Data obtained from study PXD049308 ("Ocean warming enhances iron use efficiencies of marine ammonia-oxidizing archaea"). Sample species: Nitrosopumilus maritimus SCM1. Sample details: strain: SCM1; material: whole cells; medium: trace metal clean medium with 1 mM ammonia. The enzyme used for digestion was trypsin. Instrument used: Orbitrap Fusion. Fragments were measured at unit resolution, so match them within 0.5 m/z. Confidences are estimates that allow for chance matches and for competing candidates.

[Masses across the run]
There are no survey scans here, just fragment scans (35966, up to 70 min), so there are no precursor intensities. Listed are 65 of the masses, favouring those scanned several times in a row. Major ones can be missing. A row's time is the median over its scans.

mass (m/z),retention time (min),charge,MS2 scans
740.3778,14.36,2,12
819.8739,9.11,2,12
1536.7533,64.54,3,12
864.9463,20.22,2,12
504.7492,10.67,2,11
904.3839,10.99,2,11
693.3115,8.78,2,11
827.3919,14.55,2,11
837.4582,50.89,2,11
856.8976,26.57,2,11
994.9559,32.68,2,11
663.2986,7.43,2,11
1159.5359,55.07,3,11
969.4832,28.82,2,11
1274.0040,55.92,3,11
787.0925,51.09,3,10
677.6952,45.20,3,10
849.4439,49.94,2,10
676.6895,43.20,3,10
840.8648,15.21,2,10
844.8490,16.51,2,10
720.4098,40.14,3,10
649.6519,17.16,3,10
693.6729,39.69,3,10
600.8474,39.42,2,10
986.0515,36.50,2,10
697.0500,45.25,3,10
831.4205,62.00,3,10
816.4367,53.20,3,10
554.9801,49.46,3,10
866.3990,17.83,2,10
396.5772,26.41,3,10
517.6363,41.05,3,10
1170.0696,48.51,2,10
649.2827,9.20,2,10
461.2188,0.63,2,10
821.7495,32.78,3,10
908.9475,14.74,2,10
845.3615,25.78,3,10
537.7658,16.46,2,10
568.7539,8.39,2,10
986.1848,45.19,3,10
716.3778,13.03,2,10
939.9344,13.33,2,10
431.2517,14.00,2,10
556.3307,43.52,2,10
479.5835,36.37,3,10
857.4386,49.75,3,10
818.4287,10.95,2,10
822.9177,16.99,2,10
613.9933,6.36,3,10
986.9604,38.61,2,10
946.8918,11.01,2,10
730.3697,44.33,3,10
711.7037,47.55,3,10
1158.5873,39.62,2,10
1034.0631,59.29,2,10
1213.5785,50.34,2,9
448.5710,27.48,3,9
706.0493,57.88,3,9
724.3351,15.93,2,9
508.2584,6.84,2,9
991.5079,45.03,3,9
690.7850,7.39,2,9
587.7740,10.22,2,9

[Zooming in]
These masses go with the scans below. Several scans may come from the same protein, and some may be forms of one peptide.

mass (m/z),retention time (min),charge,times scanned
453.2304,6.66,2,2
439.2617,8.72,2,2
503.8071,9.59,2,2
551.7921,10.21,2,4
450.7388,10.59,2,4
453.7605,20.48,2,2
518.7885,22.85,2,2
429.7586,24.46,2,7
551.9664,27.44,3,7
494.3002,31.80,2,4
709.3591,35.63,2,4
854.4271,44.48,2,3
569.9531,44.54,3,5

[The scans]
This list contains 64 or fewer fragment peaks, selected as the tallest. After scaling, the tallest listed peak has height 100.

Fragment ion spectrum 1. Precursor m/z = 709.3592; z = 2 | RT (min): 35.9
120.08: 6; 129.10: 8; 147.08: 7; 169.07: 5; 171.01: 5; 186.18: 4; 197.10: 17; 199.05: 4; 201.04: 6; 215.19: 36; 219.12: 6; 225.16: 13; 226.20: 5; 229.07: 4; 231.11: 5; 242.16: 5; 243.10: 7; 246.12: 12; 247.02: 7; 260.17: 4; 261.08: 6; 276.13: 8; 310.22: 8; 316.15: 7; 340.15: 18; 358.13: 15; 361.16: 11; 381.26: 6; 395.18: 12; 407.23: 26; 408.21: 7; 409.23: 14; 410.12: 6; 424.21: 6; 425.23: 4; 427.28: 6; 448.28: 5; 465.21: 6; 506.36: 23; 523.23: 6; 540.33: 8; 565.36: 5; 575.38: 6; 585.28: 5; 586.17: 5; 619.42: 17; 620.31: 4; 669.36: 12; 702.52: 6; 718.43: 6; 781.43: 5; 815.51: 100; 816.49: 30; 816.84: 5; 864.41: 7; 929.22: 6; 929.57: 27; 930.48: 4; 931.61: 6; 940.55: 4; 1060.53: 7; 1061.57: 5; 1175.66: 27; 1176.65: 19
Best match: ELDMNPVLVMEK, probability 0.99
Peak labels: y1-18 = 129.10, y1 = 147.08, a2 = 215.19, b2-18 = 225.16, b2 = 243.10, y2 = 276.13, b3-18 = 340.15, b3 = 358.13, y3 = 407.23, y3 M+1 = 408.21, y4 = 506.36, a5 = 575.38, b5-18 = 585.28, b5-17 = 586.17, y5 = 619.42, y5 M+1 = 620.31, y6 = 718.43, b7-18 = 781.43, y7 = 815.51, y7 M+1 = 816.49, y8 = 929.57, y8 M+1 = 930.48, y9 = 1060.53, y9 M+1 = 1061.57, y10 = 1175.66, y10 M+1 = 1176.65

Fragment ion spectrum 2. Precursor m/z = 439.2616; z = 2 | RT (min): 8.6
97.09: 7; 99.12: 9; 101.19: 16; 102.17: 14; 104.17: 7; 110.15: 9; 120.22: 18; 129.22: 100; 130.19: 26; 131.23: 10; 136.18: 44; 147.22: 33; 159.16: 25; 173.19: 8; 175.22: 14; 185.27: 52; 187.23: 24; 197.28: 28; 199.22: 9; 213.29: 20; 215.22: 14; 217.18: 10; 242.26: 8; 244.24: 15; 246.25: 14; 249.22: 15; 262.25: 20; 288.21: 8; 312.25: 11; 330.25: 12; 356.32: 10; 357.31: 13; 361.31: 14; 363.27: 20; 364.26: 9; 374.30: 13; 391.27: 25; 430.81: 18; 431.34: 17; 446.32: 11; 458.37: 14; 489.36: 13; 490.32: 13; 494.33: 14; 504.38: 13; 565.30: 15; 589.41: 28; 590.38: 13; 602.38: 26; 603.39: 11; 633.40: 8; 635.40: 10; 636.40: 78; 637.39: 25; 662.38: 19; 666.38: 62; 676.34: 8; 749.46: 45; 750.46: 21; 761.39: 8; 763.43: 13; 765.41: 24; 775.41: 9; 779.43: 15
Best match: KIFDQVK, probability 0.99
Peak labels: a1 = 101.19, immonium F = 120.22, y1-18 = 129.22, y1 = 147.22, b2 = 242.26, y2 = 246.25, y3-18 = 356.32, a3 = 361.31, y3 = 374.30, y4 = 489.36, b4 = 504.38, y5 = 636.40, y5 M+1 = 637.39, y6 = 749.46, y6 M+1 = 750.46

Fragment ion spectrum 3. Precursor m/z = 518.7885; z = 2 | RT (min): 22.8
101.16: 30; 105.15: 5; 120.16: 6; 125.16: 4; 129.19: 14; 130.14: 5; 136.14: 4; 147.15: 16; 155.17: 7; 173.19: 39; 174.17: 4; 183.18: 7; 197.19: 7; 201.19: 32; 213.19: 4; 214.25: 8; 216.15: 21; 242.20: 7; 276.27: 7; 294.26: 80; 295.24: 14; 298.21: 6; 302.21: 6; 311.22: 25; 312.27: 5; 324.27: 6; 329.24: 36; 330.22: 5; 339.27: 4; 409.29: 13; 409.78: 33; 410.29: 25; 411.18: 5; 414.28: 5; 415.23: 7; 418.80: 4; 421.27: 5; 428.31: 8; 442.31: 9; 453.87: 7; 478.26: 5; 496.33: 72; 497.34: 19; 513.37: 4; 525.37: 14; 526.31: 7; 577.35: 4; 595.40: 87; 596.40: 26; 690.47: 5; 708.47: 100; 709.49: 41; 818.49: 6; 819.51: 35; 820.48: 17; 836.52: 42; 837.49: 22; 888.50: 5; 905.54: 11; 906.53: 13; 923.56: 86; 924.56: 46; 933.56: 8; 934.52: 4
Best match: LSQLVSDFK, probability 0.99
Peak labels: immonium F = 120.16, y1-18 = 129.19, y1 = 147.15, a2 = 173.19, b2-18 = 183.18, b2 = 201.19, y2-18 = 276.27, y2 = 294.26, y5^2 = 298.21, b3-18 = 311.22, b3 = 329.24, y3 = 409.29, y7^2 = 418.80, b4 = 442.31, y4-18 = 478.26, y4 = 496.33, y4 M+1 = 497.34, a5 = 513.37, y5-18 = 577.35, y5 = 595.40, y5 M+1 = 596.40, y6-18 = 690.47, y6 = 708.47, y6 M+1 = 709.49, y7-18 = 818.49, y7-17 = 819.51, y7-17 M+1 = 820.48, y7 = 836.52, y7 M+1 = 837.49, y8-18 = 905.54, y8-17 = 906.53, y8 = 923.56, y8 M+1 = 924.56

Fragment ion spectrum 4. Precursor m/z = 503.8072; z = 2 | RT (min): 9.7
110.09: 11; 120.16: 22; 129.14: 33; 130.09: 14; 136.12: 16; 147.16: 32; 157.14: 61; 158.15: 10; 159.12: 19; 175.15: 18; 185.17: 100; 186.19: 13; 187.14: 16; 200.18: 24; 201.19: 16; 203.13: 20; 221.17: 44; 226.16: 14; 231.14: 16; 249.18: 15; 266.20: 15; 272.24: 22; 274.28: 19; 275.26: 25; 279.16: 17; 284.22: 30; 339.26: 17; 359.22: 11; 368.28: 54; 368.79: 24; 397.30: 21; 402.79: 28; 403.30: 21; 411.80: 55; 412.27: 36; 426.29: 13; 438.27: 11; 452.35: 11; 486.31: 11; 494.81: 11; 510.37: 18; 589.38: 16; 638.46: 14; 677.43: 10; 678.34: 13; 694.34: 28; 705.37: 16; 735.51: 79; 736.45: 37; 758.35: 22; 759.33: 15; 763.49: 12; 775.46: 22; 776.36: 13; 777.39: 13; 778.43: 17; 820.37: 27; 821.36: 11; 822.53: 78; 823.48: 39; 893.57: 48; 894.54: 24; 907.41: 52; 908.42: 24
Best match: IASPQIIHK, probability 0.99
Peak labels: immonium H = 110.09, y1-18 = 129.14, y1 = 147.16, a2 = 157.14, b2 = 185.17, y2-18 = 266.20, b3 = 272.24, y2 = 284.22, y6^2 = 368.28, y3 = 397.30, y7^2 = 411.80, precursor-18^2 = 494.81, y4 = 510.37, y5 = 638.46, y6 = 735.51, y6 M+1 = 736.45, y7 = 822.53, y7 M+1 = 823.48, y8 = 893.57, y8 M+1 = 894.54

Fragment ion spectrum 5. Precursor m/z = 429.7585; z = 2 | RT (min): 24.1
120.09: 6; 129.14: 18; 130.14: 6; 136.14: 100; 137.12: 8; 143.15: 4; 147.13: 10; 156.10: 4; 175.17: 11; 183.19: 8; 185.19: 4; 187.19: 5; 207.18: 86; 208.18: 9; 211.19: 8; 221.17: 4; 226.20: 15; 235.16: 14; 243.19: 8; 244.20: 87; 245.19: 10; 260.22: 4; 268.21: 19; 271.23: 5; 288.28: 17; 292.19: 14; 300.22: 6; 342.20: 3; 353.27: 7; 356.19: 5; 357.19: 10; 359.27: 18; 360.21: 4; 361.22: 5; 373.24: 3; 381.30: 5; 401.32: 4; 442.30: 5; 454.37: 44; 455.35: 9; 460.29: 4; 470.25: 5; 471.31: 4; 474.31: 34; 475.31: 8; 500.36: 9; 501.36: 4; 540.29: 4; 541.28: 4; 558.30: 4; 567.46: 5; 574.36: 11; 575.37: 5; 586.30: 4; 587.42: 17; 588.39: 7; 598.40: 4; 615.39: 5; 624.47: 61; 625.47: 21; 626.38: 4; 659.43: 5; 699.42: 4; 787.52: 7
Best match: AYGLPLPK, probability 0.99
Peak labels: y1-18 = 129.14, immonium Y = 136.14, y1 = 147.13, a2 = 207.18, y2-18 = 226.20, b2 = 235.16, y2 = 244.20, b3 = 292.19, y3 = 357.19, y4 = 454.37, y4 M+1 = 455.35, y5 = 567.46, a6 = 587.42, b6 = 615.39, y6 = 624.47, y6 M+1 = 625.47, y7 = 787.52

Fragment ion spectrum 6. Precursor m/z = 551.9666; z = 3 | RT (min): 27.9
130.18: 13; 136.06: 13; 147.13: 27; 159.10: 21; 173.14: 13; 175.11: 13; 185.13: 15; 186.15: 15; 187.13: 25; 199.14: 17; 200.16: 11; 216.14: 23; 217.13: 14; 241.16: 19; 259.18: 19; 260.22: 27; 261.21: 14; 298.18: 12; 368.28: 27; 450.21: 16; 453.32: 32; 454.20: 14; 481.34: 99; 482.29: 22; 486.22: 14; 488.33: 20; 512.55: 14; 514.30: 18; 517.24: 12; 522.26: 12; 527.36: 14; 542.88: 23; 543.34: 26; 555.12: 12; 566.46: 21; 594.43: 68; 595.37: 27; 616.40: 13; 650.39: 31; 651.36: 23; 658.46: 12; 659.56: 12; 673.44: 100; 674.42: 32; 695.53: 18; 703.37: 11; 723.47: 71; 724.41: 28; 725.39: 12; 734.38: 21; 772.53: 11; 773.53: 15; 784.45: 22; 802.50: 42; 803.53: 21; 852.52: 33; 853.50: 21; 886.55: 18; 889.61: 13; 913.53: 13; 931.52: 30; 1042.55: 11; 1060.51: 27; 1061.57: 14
Best match: RPNLLEEEGQEVLK, probability 0.99
Peak labels: y1-17 = 130.18, y1 = 147.13, b4^2 = 241.16, y2 = 260.22, b3 = 368.28, a4 = 453.32, b4 = 481.34, b4 M+1 = 482.29, y4 = 488.33, a5 = 566.46, b5 = 594.43, b5 M+1 = 595.37, y5 = 616.40, y6 = 673.44, y6 M+1 = 674.42, b6 = 723.47, b6 M+1 = 724.41, y7 = 802.50, y7 M+1 = 803.53, b7 = 852.52, b7 M+1 = 853.50, y8 = 931.52, y9 = 1060.51, y9 M+1 = 1061.57

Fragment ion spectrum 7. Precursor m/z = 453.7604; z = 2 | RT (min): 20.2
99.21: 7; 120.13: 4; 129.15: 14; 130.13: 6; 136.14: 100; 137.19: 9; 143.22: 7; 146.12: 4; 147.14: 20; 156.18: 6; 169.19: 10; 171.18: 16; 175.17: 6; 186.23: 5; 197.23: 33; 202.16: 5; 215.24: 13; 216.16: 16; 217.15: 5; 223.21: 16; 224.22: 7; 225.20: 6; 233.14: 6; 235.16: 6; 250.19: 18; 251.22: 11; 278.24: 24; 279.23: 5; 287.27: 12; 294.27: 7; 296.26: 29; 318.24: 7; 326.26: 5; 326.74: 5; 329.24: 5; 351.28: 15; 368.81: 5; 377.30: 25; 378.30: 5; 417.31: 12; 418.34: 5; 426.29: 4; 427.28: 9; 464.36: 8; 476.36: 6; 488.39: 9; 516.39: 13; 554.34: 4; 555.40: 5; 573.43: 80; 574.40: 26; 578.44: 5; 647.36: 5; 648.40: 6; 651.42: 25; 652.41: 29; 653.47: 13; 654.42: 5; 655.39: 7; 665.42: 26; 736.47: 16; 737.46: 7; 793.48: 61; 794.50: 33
Best match: IGYPVVMK, probability 0.99
Peak labels: y1-18 = 129.15, immonium Y = 136.14, a2 = 143.22, y1 = 147.14, b2 = 171.18, y2 = 278.24, y5^2 = 287.27, y6^2 = 368.81, y3 = 377.30, y3 M+1 = 378.30, y4 = 476.36, y5-18 = 555.40, y5 = 573.43, y5 M+1 = 574.40, y6 = 736.47, y6 M+1 = 737.46, y7 = 793.48, y7 M+1 = 794.50

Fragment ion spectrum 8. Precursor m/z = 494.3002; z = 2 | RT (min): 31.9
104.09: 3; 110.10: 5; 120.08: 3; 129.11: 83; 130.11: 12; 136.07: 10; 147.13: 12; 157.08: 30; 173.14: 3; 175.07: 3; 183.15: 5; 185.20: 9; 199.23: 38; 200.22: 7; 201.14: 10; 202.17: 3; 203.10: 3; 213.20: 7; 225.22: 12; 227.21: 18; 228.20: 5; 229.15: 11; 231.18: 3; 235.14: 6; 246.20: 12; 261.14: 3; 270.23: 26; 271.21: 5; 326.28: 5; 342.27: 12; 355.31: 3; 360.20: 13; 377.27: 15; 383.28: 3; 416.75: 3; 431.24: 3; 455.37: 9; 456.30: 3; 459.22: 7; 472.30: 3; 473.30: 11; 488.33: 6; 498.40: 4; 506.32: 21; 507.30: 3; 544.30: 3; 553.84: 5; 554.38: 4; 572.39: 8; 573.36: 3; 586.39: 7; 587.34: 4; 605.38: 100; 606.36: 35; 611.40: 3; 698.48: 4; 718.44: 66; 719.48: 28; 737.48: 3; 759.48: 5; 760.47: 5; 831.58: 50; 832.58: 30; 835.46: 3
Best match: GVLIVEMVK, probability 0.99
Peak labels: immonium M = 104.09, a2 = 129.11, y1 = 147.13, b2 = 157.08, y2-17 = 229.15, y2 = 246.20, b3 = 270.23, a4 = 355.31, y3-17 = 360.20, y3 = 377.27, b4 = 383.28, y4-18 = 488.33, y4 = 506.32, y4 M+1 = 507.30, y5 = 605.38, y5 M+1 = 606.36, b6 = 611.40, y6 = 718.44, y6 M+1 = 719.48, y7 = 831.58, y7 M+1 = 832.58

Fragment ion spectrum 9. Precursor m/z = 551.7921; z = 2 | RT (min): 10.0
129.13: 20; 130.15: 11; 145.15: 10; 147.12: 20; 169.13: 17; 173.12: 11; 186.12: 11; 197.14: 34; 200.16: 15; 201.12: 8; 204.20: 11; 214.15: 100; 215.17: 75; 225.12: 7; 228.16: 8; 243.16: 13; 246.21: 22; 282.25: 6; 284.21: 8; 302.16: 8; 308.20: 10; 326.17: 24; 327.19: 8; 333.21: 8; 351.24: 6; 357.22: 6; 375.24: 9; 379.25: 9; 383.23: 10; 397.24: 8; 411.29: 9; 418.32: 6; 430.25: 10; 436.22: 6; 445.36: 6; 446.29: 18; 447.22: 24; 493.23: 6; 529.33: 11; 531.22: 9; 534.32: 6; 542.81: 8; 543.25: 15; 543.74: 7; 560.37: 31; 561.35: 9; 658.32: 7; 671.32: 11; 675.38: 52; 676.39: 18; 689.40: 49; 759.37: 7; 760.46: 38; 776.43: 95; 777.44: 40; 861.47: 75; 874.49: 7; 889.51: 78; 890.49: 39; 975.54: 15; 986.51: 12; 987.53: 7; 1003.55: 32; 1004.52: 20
Best match: VNLTNDAEVK, probability 0.99
Peak labels: y1-18 = 129.13, y1 = 147.12, a2 = 186.12, b2-17 = 197.14, b2 = 214.15, y2-18 = 228.16, y2 = 246.21, y3-18 = 357.22, y3 = 375.24, b4-17 = 411.29, y8-18^2 = 436.22, y8^2 = 445.36, y4 = 446.29, precursor-18^2 = 542.81, y5 = 561.35, y6-17 = 658.32, y6 = 675.38, y6 M+1 = 676.39, y7-17 = 759.37, y7 = 776.43, y7 M+1 = 777.44, y8 = 889.51, y8 M+1 = 890.49, y9-17 = 986.51, y9-17 M+1 = 987.53, y9 = 1003.55, y9 M+1 = 1004.52

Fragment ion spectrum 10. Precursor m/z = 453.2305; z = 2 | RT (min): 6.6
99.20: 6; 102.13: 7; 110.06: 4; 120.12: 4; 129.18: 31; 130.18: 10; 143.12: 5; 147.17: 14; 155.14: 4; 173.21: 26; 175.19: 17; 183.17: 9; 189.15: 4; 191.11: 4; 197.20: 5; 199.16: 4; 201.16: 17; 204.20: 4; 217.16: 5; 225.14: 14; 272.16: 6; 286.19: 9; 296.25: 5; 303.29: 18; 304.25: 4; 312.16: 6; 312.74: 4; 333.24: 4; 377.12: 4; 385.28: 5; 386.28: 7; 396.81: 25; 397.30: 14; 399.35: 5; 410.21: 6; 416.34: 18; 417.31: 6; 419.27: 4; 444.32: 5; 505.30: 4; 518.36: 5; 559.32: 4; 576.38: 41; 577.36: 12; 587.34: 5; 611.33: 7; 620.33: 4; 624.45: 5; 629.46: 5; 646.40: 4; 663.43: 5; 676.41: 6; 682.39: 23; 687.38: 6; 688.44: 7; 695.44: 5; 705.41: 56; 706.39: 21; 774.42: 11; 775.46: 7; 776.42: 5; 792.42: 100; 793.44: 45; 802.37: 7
Best match: LSEC(+57.02)IQR, probability 0.99
Peak labels: a2 = 173.21, y1 = 175.19, b2-18 = 183.17, b2 = 201.16, y2-17 = 286.19, y2 = 303.29, b3-18 = 312.16, y6^2 = 396.81, y3-17 = 399.35, y3 = 416.34, y3 M+1 = 417.31, y4-17 = 559.32, y4 = 576.38, y4 M+1 = 577.36, y5-18 = 687.38, y5-17 = 688.44, y5 = 705.41, y5 M+1 = 706.39, y6-18 = 774.42, y6 = 792.42, y6 M+1 = 793.44

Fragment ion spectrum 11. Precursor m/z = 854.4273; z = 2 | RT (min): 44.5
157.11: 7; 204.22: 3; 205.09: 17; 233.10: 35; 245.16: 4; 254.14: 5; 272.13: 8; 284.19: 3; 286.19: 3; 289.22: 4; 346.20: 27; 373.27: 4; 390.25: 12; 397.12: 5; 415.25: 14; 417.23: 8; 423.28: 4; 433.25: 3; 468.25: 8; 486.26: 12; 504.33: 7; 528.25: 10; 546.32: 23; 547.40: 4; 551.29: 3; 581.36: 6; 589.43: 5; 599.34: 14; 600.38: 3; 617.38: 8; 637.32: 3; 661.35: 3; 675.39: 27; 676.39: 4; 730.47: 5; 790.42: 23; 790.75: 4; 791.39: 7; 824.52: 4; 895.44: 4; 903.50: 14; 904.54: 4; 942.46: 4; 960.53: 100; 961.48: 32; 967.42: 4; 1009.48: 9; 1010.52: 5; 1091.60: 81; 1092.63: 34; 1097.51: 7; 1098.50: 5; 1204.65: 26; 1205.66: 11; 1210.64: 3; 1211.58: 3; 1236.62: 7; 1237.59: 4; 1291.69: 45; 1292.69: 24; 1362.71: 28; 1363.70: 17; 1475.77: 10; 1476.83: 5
Best match: TMLASLMGLDEGVTNR, probability 0.99
Peak labels: y1-18 = 157.11, a2 = 205.09, b2 = 233.10, y2-17 = 272.13, y2 = 289.22, b3 = 346.20, y3-17 = 373.27, y3 = 390.25, b4 = 417.23, b5-18 = 486.26, b5 = 504.33, y5-18 = 528.25, y5 = 546.32, y5 M+1 = 547.40, a6 = 589.43, b6-18 = 599.34, b6 = 617.38, y12-18^2 = 637.32, y6 = 675.39, y6 M+1 = 676.39, b7-18 = 730.47, y7 = 790.42, y8 = 903.50, y8 M+1 = 904.54, y9-18 = 942.46, y9 = 960.53, y9 M+1 = 961.48, y10 = 1091.60, y10 M+1 = 1092.63, y11 = 1204.65, y11 M+1 = 1205.66, y12 = 1291.69, y12 M+1 = 1292.69, y13 = 1362.71, y13 M+1 = 1363.70, y14 = 1475.77, y14 M+1 = 1476.83

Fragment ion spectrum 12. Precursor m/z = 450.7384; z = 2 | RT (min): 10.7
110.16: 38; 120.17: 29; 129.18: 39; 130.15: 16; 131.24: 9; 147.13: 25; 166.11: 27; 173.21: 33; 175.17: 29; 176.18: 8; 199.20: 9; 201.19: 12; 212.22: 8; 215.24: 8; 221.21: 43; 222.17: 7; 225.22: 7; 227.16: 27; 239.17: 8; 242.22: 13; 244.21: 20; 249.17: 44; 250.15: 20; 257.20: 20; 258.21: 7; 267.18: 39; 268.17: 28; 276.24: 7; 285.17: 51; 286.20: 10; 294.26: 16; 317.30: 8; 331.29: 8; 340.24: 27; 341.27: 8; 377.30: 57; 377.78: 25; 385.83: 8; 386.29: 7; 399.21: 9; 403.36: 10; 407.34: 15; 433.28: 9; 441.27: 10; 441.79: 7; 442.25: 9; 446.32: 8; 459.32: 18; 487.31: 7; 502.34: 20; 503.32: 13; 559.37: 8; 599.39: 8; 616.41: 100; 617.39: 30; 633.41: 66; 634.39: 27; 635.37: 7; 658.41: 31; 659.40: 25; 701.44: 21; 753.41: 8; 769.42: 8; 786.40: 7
Best match: FHNVLDR, probability 0.99
Peak labels: immonium H = 110.16, y1 = 175.17, a2 = 257.20, b2-18 = 267.18, b2 = 285.17, y6^2 = 377.30, y3-17 = 386.29, b3 = 399.21, y3 = 403.36, precursor-18^2 = 441.79, y4 = 502.34, y5-17 = 599.39, y5 = 616.41, y5 M+1 = 617.39, y6 = 753.41

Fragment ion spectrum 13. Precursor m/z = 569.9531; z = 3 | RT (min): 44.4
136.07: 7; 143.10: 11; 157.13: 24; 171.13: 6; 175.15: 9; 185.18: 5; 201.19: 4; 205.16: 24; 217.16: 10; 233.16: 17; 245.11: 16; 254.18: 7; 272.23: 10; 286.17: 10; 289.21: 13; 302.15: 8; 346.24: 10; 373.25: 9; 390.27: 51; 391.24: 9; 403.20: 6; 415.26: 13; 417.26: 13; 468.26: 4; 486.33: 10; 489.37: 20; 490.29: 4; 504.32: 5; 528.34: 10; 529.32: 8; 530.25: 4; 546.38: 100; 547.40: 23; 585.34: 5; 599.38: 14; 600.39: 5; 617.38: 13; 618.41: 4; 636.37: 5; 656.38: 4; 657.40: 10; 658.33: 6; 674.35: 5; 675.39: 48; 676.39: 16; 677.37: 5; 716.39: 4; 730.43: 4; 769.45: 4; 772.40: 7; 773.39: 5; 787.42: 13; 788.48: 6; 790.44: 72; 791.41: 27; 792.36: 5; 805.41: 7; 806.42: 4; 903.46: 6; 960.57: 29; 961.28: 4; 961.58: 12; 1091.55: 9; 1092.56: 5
The same neutral mass as scan 11, in a different charge state and at about the same time. Recurring here: that scan's y2, y3, y5, y6, y7, y8, y9 and y10.
Best match: TMLASLMGLDEGVTNR, probability 0.99
Peak labels: y1-18 = 157.13, y1 = 175.15, a2 = 205.16, b2 = 233.16, y4^2 = 245.11, y2-17 = 272.23, y2 = 289.21, b3 = 346.24, y3-17 = 373.25, y3 = 390.27, y3 M+1 = 391.24, b8^2 = 403.20, b4 = 417.26, b5-18 = 486.33, y4 = 489.37, y4 M+1 = 490.29, b5 = 504.32, y5-18 = 528.34, y5 = 546.38, y5 M+1 = 547.40, b6-18 = 599.38, b6-18 M+1 = 600.39, b6 = 617.38, b6 M+1 = 618.41, y6-18 = 657.40, y6 = 675.39, y6 M+1 = 676.39, b7-18 = 730.43, y7-18 = 772.40, b8-18 = 787.42, b8-18 M+1 = 788.48, y7 = 790.44, y7 M+1 = 791.41, b8 = 805.41, b8 M+1 = 806.42, y8 = 903.46, y9 = 960.57, y10 = 1091.55, y10 M+1 = 1092.56

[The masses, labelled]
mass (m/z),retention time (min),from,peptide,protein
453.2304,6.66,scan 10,LSEC(+57.02)IQR,Nmar_0206
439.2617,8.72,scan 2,KIFDQVK,Nmar_0206
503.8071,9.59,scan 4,IASPQIIHK,Nmar_0206
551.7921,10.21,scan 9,VNLTNDAEVK,Nmar_0206
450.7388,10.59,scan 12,FHNVLDR,Nmar_0206
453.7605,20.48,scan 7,IGYPVVMK,Nmar_0206
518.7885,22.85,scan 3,LSQLVSDFK,Nmar_0206
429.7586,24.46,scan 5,AYGLPLPK,Nmar_0206
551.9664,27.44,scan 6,RPNLLEEEGQEVLK,Nmar_0206
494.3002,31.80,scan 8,GVLIVEMVK,Nmar_0206
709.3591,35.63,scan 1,ELDMNPVLVMEK,Nmar_0206
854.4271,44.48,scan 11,TMLASLMGLDEGVTNR,Nmar_0206
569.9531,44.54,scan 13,TMLASLMGLDEGVTNR,Nmar_0206

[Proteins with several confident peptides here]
- Scans 1, 2, 3, 4, 5, 6, 7, 8, 9, 10, 11, 12 and 13: 12 peptides of 4-hydroxybutyrate--CoA ligase [ADP-forming] (Nmar_0206, A9A1Y1). These scans cover residues 362-368, 407-422, 472-478, 482-503, 520-536, 544-553, 574-582, 655-670 and 674-685 of its 698 residues.